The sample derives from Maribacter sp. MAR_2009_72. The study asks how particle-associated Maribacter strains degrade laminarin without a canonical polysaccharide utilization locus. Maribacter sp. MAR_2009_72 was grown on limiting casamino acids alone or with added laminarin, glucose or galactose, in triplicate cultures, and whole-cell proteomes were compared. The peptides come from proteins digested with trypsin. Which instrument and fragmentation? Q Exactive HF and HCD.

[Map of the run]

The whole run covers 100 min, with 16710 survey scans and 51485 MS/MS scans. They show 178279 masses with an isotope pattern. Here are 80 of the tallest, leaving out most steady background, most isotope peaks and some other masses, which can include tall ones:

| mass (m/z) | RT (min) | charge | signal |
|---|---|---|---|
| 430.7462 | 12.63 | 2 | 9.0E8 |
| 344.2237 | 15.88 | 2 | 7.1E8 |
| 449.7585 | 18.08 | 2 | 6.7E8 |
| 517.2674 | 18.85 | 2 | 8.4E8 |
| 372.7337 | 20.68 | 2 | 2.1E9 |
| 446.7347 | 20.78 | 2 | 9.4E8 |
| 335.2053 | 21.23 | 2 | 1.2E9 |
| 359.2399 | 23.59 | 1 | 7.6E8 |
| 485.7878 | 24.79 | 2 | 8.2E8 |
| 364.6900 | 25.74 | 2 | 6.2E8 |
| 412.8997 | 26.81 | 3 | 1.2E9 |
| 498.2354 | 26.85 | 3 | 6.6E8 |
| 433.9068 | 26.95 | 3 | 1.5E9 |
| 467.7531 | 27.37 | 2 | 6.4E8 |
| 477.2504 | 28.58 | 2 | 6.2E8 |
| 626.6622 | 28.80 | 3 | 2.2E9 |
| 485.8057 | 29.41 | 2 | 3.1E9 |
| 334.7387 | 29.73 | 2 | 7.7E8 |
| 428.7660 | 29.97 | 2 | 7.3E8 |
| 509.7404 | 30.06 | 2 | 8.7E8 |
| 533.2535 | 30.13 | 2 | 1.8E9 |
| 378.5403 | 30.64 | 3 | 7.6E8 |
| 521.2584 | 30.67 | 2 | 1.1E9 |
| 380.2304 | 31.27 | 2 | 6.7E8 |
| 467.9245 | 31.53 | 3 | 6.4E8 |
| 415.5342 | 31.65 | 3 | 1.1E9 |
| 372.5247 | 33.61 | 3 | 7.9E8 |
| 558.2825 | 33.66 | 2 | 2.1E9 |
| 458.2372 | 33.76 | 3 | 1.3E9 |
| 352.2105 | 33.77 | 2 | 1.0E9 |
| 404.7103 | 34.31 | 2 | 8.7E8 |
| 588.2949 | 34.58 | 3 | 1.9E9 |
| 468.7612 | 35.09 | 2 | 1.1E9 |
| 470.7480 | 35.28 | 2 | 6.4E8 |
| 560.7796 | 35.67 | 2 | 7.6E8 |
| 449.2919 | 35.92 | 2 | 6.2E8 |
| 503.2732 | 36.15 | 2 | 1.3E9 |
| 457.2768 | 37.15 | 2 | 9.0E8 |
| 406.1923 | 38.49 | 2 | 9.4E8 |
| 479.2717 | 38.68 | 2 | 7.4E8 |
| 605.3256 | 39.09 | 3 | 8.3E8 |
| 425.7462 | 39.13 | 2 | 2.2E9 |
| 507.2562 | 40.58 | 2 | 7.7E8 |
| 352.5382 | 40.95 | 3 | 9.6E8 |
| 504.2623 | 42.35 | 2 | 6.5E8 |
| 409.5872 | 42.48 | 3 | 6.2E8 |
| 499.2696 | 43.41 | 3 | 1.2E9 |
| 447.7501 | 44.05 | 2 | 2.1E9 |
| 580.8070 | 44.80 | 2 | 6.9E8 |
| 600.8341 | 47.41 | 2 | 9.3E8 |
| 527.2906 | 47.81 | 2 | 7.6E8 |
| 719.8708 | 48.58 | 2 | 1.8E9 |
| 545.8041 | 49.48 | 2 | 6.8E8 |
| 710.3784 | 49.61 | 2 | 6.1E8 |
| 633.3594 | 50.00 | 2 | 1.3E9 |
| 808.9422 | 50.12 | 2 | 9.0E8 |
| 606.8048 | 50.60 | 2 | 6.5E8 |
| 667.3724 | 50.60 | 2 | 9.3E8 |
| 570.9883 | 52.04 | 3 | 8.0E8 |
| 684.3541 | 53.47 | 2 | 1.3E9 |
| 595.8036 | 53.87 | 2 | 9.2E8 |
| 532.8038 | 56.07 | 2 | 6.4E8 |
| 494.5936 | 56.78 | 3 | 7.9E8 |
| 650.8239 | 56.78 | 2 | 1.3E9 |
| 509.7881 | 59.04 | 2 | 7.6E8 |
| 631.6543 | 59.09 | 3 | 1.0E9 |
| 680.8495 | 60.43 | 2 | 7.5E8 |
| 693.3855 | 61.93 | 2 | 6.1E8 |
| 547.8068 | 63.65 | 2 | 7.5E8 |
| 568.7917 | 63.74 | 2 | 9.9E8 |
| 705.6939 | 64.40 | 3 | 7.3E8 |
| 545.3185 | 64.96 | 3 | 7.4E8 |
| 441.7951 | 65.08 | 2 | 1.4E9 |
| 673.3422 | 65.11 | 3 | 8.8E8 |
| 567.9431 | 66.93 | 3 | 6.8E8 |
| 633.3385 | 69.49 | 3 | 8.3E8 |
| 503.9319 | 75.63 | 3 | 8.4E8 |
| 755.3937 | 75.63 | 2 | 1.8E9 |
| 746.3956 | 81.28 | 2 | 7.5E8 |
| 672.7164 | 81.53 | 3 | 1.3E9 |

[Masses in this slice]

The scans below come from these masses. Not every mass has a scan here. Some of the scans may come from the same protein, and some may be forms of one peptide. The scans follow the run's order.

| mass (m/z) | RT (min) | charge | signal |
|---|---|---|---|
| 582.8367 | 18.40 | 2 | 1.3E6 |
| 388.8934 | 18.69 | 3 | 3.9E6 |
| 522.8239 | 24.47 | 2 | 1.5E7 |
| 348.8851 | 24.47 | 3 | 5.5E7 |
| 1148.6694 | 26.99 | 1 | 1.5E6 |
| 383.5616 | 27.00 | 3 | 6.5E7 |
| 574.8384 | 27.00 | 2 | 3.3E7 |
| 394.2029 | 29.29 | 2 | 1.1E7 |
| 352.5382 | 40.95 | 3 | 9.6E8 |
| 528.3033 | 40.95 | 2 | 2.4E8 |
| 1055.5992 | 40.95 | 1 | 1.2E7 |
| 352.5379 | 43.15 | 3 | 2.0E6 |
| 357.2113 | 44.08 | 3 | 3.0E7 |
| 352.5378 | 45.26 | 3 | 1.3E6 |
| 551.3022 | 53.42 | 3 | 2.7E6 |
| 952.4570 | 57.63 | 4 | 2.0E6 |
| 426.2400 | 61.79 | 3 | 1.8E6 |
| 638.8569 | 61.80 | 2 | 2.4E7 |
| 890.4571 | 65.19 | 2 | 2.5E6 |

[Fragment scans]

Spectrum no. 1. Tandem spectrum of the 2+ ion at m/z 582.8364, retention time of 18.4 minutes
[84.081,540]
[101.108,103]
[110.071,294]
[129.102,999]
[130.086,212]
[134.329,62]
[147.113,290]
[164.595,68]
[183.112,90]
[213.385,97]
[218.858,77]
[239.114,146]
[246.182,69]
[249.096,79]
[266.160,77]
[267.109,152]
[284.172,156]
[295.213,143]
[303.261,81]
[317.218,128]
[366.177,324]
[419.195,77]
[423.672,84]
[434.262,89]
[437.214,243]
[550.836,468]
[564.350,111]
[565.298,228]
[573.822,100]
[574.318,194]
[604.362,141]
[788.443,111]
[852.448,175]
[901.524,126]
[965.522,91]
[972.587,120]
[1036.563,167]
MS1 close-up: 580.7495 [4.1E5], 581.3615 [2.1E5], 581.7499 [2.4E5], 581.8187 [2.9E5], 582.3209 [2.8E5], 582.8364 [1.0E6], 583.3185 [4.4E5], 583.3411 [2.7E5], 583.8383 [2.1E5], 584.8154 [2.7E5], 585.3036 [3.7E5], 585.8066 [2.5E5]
Putative IDs:
1. KAITM(ox)GISTVK [99%]
Fragment matches: 147.113 is y1 | 246.182 is y2 | 434.262 is y4 | 604.362 is y6 | 852.448 is y8 | 965.522 is y9 | 1036.563 is y10 | 129.102 is y1-H2O | 130.086 is y1-NH3 | 183.112 is b2-NH3 | 295.213 is b3-H2O | 101.108 is a1 | 550.836 is precursor-CH4SO++ | 573.822 is precursor-H2O++ | 574.318 is precursor-NH3++ | 419.195 is internal-ITM(ox)G | 84.081 is K-NH3 immonium

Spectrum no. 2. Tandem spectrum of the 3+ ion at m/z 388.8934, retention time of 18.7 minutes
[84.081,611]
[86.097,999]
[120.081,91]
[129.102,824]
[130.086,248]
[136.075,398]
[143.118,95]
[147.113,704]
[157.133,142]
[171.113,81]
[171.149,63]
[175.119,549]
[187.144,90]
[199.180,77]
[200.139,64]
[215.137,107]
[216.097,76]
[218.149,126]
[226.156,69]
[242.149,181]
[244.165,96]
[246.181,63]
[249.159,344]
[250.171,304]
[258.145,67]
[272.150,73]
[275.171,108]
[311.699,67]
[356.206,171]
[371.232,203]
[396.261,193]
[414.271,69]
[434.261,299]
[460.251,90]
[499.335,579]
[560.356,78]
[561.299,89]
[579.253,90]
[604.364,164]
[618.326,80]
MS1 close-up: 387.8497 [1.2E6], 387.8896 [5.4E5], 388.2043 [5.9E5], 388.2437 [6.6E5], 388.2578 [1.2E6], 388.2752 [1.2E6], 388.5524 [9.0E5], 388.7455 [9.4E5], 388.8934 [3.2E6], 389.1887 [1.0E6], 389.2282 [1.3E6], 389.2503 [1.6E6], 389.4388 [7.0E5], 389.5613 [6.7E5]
The same neutral mass as scan 1, in a different charge state and at about the same time. Recurring here: that scan's y1, y2, y4 and y6.
Putative IDs:
1. KAITM(ox)GISTVK [99%]
Fragment matches: 147.113 is y1 | 246.181 is y2 | 434.261 is y4 | 604.364 is y6 | 200.139 is b2 | 414.271 is b4 | 618.326 is b6 | 460.251 is b9++ | 129.102 is y1-H2O | 130.086 is y1-NH3 | 396.261 is b4-H2O | 272.150 is b5-H2O++ | 258.145 is internal-GIS | 84.081 is K-NH3 immonium | 86.097 is L/I immonium

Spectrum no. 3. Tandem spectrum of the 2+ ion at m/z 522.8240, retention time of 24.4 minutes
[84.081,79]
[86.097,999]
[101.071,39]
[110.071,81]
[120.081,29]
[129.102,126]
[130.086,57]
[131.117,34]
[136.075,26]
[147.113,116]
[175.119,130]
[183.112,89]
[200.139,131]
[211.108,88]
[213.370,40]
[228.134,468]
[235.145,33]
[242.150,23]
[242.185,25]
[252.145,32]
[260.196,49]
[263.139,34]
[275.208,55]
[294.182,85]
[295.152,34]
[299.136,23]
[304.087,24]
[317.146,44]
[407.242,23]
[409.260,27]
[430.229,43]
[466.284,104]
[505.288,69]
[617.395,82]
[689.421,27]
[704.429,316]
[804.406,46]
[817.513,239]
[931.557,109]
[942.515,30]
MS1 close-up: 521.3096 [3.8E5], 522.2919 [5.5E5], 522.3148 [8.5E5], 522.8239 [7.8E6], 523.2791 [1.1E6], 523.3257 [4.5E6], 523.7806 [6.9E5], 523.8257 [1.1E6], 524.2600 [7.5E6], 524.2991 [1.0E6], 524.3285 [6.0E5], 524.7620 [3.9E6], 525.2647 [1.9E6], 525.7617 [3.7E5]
Putative IDs:
1. INISTQLKK [99%]
Fragment matches: 147.113 is y1 | 275.208 is y2 | 617.395 is y5 | 704.429 is y6 | 817.513 is y7 | 409.260 is y7++ | 931.557 is y8 | 466.284 is y8++ | 228.134 is b2 | 129.102 is y1-H2O | 130.086 is y1-NH3 | 211.108 is b2-NH3 | 200.139 is a2 | 242.150 is internal-QL | 242.185 is internal-LK | 299.136 is internal-STQ-H2O | 317.146 is internal-STQ | 430.229 is internal-ISTQ | 84.081 is K-NH3 immonium | 86.097 is L/I immonium | 101.071 is Q immonium

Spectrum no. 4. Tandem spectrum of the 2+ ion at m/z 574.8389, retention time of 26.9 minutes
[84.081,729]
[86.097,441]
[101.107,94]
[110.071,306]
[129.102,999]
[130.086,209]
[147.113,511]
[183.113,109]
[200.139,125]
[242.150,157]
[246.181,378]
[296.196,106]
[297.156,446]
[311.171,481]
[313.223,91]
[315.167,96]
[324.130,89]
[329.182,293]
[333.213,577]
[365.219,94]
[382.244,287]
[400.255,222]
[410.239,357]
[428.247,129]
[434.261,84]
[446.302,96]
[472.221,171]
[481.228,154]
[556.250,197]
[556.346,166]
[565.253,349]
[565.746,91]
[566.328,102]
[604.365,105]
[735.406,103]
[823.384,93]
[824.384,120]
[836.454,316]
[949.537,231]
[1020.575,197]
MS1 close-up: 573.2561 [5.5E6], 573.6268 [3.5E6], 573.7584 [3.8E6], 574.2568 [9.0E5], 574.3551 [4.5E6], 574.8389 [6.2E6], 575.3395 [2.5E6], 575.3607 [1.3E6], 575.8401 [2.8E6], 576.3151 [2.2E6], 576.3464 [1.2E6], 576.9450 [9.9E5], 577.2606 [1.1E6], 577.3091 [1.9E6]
Compared with scan 1, this peptide measures about 16.00 Da lighter. Recurring here: that scan's y1, y2, y4 and y6. Shifted by that mass: scan 1's y8 to 836.454, y9 to 949.537, y10 to 1020.575.
Putative IDs:
1. KAITMGISTVK [99%]
Fragment matches: 147.113 is y1 | 246.181 is y2 | 434.261 is y4 | 604.365 is y6 | 735.406 is y7 | 836.454 is y8 | 949.537 is y9 | 1020.575 is y10 | 200.139 is b2 | 313.223 is b3 | 129.102 is y1-H2O | 130.086 is y1-NH3 | 183.113 is b2-NH3 | 296.196 is b3-NH3 | 101.107 is a1 | 566.328 is precursor-NH3++ | 84.081 is K-NH3 immonium | 86.097 is L/I immonium

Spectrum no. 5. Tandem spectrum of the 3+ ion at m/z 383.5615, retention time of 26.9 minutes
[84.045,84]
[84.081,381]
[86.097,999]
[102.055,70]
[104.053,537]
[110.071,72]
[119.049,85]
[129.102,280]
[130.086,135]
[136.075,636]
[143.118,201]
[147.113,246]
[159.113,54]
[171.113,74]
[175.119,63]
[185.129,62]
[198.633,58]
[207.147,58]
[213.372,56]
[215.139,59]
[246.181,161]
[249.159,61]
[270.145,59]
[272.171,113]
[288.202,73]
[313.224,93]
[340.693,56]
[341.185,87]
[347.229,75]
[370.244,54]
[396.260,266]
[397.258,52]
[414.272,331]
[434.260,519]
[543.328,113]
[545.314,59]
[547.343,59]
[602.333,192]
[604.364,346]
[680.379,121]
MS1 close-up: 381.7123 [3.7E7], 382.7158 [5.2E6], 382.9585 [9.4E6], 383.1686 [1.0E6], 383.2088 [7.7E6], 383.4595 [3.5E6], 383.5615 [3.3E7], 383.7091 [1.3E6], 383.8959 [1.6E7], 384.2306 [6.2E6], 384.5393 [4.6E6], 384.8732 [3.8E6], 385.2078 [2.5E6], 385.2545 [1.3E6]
The same neutral mass as scan 4, in a different charge state and at about the same time. Recurring here: that scan's b3, y1, y2, y4 and y6.
Putative IDs:
1. KAITMGISTVK [99%]
Fragment matches: 147.113 is y1 | 246.181 is y2 | 347.229 is y3 | 434.260 is y4 | 547.343 is y5 | 604.364 is y6 | 313.224 is b3 | 414.272 is b4 | 545.314 is b5 | 602.333 is b6 | 129.102 is y1-H2O | 130.086 is y1-NH3 | 396.260 is b4-H2O | 198.633 is b4-H2O++ | 143.118 is internal-GI-CO | 171.113 is internal-GI | 185.129 is internal-AI | 215.139 is internal-IT | 84.081 is K-NH3 immonium | 86.097 is L/I immonium | 104.053 is M immonium

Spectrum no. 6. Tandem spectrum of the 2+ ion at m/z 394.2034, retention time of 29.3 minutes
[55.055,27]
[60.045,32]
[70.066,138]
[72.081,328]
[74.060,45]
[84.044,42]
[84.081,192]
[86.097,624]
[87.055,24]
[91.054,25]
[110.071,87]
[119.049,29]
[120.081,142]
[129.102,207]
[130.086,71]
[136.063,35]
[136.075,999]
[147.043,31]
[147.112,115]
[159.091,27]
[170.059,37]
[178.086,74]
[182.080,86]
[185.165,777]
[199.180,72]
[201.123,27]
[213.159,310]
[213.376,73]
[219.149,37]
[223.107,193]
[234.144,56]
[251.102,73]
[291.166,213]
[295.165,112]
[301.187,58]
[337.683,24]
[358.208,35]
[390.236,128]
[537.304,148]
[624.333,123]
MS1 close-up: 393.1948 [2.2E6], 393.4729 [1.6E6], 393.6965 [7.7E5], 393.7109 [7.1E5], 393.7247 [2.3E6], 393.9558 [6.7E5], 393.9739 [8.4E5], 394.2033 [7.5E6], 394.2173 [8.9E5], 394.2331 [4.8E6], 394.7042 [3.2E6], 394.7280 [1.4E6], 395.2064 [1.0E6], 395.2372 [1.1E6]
Putative IDs:
1. YSFVGSK [99%]
Fragment matches: 147.112 is y1 | 234.144 is y2 | 291.166 is y3 | 390.236 is y4 | 537.304 is y5 | 624.333 is y6 | 251.102 is b2 | 129.102 is y1-H2O | 130.086 is y1-NH3 | 223.107 is a2 | 60.045 is S immonium | 72.081 is V immonium | 84.081 is K-NH3 immonium | 120.081 is F immonium | 136.075 is Y immonium

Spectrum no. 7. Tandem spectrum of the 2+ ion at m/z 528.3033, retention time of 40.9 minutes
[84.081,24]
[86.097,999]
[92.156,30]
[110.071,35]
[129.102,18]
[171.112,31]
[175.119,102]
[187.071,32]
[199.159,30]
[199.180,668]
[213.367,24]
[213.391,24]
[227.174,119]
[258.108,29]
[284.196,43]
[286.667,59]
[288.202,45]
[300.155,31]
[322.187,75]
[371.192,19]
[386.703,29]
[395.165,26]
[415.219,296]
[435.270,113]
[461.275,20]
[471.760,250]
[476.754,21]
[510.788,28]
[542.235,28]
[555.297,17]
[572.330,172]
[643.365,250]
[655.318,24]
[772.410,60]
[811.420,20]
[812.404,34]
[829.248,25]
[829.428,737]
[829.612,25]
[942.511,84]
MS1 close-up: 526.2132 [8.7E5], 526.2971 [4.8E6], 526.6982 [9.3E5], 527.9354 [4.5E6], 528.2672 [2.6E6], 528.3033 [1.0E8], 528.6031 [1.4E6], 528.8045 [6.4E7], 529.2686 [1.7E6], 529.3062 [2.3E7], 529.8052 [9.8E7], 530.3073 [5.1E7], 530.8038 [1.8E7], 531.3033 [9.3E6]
Putative IDs:
1. LLGEAHFLR [99%]
Fragment matches: 175.119 is y1 | 288.202 is y2 | 435.270 is y3 | 572.330 is y4 | 286.667 is y4++ | 643.365 is y5 | 322.187 is y5++ | 772.410 is y6 | 386.703 is y6++ | 829.428 is y7 | 415.219 is y7++ | 942.511 is y8 | 471.760 is y8++ | 227.174 is b2 | 284.196 is b3 | 555.297 is y4-NH3 | 811.420 is y7-H2O | 812.404 is y7-NH3 | 199.180 is a2 | 171.112 is internal-LG | 187.071 is internal-GE | 258.108 is internal-GEA | 300.155 is internal-LGE | 371.192 is internal-LGEA | 395.165 is internal-GEAH | 86.097 is L/I immonium | 110.071 is H immonium

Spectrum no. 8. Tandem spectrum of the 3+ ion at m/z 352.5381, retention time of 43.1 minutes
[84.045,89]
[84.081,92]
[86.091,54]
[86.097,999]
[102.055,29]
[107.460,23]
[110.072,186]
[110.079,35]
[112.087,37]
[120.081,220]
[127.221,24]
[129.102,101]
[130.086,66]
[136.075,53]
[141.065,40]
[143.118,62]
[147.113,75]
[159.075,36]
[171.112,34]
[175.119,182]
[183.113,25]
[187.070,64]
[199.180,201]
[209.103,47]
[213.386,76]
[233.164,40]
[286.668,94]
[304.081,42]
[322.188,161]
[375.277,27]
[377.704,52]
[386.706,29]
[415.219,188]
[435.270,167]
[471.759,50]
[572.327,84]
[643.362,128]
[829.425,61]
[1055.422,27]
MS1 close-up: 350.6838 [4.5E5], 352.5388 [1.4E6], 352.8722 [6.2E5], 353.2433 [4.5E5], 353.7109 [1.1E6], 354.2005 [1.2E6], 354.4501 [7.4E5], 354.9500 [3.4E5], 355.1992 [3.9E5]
The same neutral mass as scan 7, in a different charge state, but 2 min later. Shared peaks include that scan's y4, y4++, y5, y5++, y6++, y7, y7++ and y8++.
Putative IDs:
1. LLGEAHFLR [99%]
Fragment matches: 175.119 is y1 | 435.270 is y3 | 572.327 is y4 | 286.668 is y4++ | 643.362 is y5 | 322.188 is y5++ | 386.706 is y6++ | 829.425 is y7 | 415.219 is y7++ | 471.759 is y8++ | 377.704 is y6-H2O++ | 199.180 is a2 | 143.118 is internal-LG-CO | 159.075 is internal-GE-CO | 171.112 is internal-LG | 187.070 is internal-GE | 209.103 is internal-AH | 84.045 is E-H2O immonium | 86.097 is L/I immonium | 102.055 is E immonium | 110.072 is H immonium | 112.087 is R-NH3 immonium | 120.081 is F immonium

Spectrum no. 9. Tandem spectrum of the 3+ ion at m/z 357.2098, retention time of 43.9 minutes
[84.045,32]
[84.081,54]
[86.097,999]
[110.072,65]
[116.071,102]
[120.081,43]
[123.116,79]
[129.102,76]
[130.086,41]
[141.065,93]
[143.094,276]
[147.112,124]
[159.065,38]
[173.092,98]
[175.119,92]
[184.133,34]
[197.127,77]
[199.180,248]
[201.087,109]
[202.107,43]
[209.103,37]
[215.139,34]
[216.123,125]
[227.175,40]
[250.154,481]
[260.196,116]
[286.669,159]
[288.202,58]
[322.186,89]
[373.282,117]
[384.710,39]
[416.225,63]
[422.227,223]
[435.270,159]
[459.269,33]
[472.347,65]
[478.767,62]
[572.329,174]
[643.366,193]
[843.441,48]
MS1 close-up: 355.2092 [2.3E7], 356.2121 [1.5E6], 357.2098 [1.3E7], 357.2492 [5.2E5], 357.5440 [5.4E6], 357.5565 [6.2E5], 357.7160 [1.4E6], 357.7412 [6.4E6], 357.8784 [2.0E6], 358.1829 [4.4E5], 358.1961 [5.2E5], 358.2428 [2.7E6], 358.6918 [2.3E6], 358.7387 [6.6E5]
Compared with scan 8, the neutral mass is about 14.02 Da heavier. The peaks in common include scan 8's y1, y3, y4, y4++, y5 and y5++. Moved by the same mass, divided by the ion's charge: scan 8's y7 to 843.441, y7++ to 422.227, y8++ to 478.767.
Putative IDs:
1. LLGE(me)AHFLR [90%]
Fragment matches: 175.119 is y1 | 288.202 is y2 | 435.270 is y3 | 572.329 is y4 | 286.669 is y4++ | 643.366 is y5 | 322.186 is y5++ | 843.441 is y7 | 422.227 is y7++ | 478.767 is y8++ | 227.175 is b2 | 384.710 is y6-H2O++ | 199.180 is a2 | 173.092 is internal-GE(me)-CO | 201.087 is internal-GE(me) | 209.103 is internal-AH | 86.097 is L/I immonium | 110.072 is H immonium | 120.081 is F immonium

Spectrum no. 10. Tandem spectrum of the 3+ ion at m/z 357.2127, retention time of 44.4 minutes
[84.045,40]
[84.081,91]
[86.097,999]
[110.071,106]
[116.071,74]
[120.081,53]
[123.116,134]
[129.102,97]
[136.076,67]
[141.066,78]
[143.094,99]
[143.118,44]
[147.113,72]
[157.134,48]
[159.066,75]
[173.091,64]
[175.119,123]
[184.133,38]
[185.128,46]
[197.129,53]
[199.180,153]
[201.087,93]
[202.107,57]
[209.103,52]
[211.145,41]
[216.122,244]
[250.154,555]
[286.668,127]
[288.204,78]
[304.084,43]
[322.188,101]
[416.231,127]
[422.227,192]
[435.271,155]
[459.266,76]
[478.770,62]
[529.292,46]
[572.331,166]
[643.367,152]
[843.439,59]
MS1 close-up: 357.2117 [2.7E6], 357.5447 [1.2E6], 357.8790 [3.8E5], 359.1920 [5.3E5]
The same precursor as scan 9. Recurring here: scan 9's y3, y4, y4++, y5, y5++, y7, y7++ and y8++.
Putative IDs:
1. LLGE(me)AHFLR [90%]
Fragment matches: 175.119 is y1 | 288.204 is y2 | 435.271 is y3 | 572.331 is y4 | 286.668 is y4++ | 643.367 is y5 | 322.188 is y5++ | 843.439 is y7 | 422.227 is y7++ | 478.770 is y8++ | 199.180 is a2 | 173.091 is internal-GE(me)-CO | 201.087 is internal-GE(me) | 209.103 is internal-AH | 86.097 is L/I immonium | 110.071 is H immonium | 120.081 is F immonium

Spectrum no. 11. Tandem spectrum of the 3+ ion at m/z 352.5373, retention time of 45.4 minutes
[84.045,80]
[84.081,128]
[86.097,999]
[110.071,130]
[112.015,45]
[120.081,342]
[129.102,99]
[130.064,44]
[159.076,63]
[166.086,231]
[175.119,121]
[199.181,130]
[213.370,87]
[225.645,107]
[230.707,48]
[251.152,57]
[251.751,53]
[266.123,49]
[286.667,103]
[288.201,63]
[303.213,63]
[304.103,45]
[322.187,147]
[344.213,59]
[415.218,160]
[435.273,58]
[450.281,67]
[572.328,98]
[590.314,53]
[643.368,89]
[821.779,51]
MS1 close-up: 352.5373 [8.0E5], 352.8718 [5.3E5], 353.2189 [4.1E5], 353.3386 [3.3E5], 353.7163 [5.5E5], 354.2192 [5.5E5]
The same neutral mass as scan 7, in a different charge state, but 5 min later. Shared peaks include scan 7's y1, y2, y3, y4, y4++, y5, y5++ and y7++.
Putative IDs:
1. LLGEAHFLR [99%]
Fragment matches: 175.119 is y1 | 288.201 is y2 | 435.273 is y3 | 572.328 is y4 | 286.667 is y4++ | 643.368 is y5 | 322.187 is y5++ | 415.218 is y7++ | 199.181 is a2 | 84.045 is E-H2O immonium | 86.097 is L/I immonium | 110.071 is H immonium | 120.081 is F immonium

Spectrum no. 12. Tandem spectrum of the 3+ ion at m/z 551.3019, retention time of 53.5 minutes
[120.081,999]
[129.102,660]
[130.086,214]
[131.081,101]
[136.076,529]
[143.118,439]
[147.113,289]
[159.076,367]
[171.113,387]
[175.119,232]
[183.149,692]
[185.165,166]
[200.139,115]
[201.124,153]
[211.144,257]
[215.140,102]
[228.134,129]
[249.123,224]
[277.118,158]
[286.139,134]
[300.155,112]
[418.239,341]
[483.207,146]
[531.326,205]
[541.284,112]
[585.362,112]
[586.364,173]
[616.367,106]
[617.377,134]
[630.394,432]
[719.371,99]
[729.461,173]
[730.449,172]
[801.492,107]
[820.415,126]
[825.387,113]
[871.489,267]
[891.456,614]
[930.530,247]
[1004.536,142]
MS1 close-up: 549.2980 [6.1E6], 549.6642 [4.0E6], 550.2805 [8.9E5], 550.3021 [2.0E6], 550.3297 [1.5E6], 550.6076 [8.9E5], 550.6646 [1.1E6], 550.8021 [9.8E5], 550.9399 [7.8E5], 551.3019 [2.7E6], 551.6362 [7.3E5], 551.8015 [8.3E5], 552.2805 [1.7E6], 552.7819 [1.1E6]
Putative IDs:
1. GNHLPE(me)NFVVLGVSR [35%]
Fragment matches: 175.119 is y1 | 418.239 is y4 | 531.326 is y5 | 630.394 is y6 | 729.461 is y7 | 120.081 is F immonium

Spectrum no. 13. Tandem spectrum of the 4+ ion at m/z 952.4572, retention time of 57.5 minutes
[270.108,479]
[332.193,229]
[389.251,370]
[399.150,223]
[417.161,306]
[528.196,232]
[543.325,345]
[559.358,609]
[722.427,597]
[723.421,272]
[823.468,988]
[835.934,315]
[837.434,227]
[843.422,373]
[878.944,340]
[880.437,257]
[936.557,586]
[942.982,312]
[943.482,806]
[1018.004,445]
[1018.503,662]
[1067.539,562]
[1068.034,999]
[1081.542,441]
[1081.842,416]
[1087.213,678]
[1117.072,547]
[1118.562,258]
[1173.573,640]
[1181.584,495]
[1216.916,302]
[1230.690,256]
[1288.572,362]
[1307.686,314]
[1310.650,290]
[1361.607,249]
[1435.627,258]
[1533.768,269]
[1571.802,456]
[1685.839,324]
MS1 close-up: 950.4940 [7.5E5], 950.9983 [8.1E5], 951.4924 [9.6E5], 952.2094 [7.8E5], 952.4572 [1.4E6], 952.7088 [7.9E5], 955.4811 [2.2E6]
Putative IDs:
1. GTEEEPDRVTNNTEVVNYSHSTDFFLTYGINKK isolated at M+2 [65%]
2. GTEEEPDRVTN(deam)NTEVVNYSHSTDFFLTYGINKK isolated at M+1 [15%]
3. GTEEEPDRVTNN(deam)TEVVNYSHSTDFFLTYGINKK isolated at M+1 [10%]
The extra dalton could be deamidation or an isotope peak.
Fragment matches, taking the likeliest candidate: 389.251 is y3 | 559.358 is y5 | 722.427 is y6 | 823.468 is y7 | 936.557 is y8 | 1230.690 is y10 | 835.934 is y14++ | 1018.004 is y17++ | 1067.539 is y18++ | 1117.072 is y19++ | 1181.584 is y20++ | 1087.213 is y28+++ | 417.161 is b4 | 1361.607 is b24++ | 1685.839 is y29-H2O++ | 270.108 is b3-H2O | 399.150 is b4-H2O | 528.196 is b5-H2O | 1018.503 is y17++ 13C | 1068.034 is y18++ 13C

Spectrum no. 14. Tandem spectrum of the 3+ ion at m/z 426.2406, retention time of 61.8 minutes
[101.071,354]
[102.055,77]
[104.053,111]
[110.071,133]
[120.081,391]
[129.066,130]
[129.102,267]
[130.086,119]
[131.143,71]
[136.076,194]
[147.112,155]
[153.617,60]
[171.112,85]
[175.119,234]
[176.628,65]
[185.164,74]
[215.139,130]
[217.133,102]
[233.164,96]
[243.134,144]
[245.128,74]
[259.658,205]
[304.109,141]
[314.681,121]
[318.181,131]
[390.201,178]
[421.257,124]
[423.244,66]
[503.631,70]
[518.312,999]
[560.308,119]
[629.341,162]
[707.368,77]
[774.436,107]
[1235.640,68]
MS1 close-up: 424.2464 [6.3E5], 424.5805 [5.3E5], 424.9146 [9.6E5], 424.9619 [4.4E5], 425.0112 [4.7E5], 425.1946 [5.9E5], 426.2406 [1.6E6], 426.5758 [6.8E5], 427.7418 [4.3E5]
Putative IDs:
1. IEFLGAQPFVR [99%]
Fragment matches: 175.119 is y1 | 421.257 is y3 | 518.312 is y4 | 259.658 is y4++ | 243.134 is b2 | 390.201 is b3 | 560.308 is b5 | 629.341 is y5-NH3 | 215.139 is a2 | 129.066 is internal-GA | 171.112 is internal-LG | 217.133 is internal-PF-CO | 245.128 is internal-PF | 318.181 is internal-FLG | 101.071 is Q immonium | 102.055 is E immonium | 120.081 is F immonium

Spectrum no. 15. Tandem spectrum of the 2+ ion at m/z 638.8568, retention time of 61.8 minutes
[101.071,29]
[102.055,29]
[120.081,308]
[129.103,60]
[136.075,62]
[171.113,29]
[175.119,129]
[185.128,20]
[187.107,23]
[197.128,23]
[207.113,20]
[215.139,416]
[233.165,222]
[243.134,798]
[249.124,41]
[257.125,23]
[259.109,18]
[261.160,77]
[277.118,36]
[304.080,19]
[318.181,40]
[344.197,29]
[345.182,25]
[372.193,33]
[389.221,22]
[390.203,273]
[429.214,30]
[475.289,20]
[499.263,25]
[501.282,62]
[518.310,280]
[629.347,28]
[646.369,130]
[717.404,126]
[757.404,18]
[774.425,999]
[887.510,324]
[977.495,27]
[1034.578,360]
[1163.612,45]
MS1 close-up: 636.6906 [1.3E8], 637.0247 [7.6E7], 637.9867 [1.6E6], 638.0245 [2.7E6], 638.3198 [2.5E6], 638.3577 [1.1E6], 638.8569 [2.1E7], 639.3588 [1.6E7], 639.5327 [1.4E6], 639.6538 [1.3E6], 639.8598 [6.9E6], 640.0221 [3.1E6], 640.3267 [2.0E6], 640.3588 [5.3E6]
Same neutral mass as scan 14, in a different charge state and at about the same time. The peaks in common include that scan's b2, b3, y1 and y4.
Putative IDs:
1. IEFLGAQPFVR [99%]
Fragment matches: 175.119 is y1 | 518.310 is y4 | 646.369 is y5 | 717.404 is y6 | 774.425 is y7 | 887.510 is y8 | 1034.578 is y9 | 1163.612 is y10 | 243.134 is b2 | 390.203 is b3 | 501.282 is y4-NH3 | 629.347 is y5-NH3 | 757.404 is y7-NH3 | 372.193 is b3-H2O | 215.139 is a2 | 171.113 is internal-LG | 233.165 is internal-FL-CO | 249.124 is internal-EF-CO | 257.125 is internal-GAQ | 259.109 is internal-EF-H2O | 261.160 is internal-FL | 277.118 is internal-EF | 318.181 is internal-FLG | 344.197 is internal-PFV | 389.221 is internal-FLGA | 101.071 is Q immonium | 102.055 is E immonium | 120.081 is F immonium

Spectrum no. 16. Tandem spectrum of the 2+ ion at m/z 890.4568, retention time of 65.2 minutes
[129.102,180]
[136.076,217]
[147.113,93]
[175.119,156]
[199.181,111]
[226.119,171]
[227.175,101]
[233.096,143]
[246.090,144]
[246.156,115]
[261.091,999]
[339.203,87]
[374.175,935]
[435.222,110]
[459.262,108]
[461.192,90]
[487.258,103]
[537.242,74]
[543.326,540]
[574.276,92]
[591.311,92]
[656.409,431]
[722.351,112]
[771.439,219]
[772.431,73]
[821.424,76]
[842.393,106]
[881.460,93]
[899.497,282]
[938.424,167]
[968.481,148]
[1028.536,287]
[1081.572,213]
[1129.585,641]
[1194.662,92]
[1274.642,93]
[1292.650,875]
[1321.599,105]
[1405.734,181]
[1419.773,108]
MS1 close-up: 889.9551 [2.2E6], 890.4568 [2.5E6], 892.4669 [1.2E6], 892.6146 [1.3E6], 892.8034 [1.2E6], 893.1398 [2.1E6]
Putative IDs:
1. MNNPQILFVMGVSGSGK isolated at M+1 [85%]
Fragment matches: 147.113 is y1 | 435.222 is y5 | 591.311 is y7 | 722.351 is y8 | 821.424 is y9 | 968.481 is y10 | 1081.572 is y11 | 1194.662 is y12 | 1419.773 is y14 | 246.090 is b2 | 129.102 is y1-H2O | 574.276 is y7-NH3
Looks chimeric with: MELIYTEQDLPSIAR, charge 2, m/z 889.95; its peaks: 175.119 is y1 | 246.156 is y2 | 261.091 is b2 | 374.175 is b3 | 487.258 is b4 | 543.326 is y5 | 656.409 is y6 | 771.439 is y7 | 899.497 is y8 | 1028.536 is y9 | 1129.585 is y10 | 1292.650 is y11 | 1405.734 is y12

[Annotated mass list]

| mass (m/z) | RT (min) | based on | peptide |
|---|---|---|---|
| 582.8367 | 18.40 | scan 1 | KAITM(ox)GISTVK |
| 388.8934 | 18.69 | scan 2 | KAITM(ox)GISTVK |
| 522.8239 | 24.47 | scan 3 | INISTQLKK |
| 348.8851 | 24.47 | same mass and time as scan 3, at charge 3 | INISTQLKK |
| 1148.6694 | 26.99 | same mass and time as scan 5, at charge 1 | KAITMGISTVK |
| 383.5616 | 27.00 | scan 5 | KAITMGISTVK |
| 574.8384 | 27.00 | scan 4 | KAITMGISTVK |
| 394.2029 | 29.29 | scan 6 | YSFVGSK |
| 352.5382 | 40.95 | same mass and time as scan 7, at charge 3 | LLGEAHFLR |
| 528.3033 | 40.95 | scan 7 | LLGEAHFLR |
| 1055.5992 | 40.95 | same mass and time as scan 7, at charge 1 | LLGEAHFLR |
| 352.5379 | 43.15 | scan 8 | LLGEAHFLR |
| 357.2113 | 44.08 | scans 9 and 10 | LLGE(me)AHFLR |
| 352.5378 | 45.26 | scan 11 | LLGEAHFLR |
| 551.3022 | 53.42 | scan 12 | GNHLPE(me)NFVVLGVSR (only a guess) |
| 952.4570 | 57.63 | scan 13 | GTEEEPDRVTNNTEVVNYSHSTDFFLTYGINKK isolated at M+2 (uncertain) |
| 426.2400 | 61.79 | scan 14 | IEFLGAQPFVR |
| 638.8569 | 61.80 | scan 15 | IEFLGAQPFVR |
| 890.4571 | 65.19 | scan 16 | MNNPQILFVMGVSGSGK isolated at M+1 |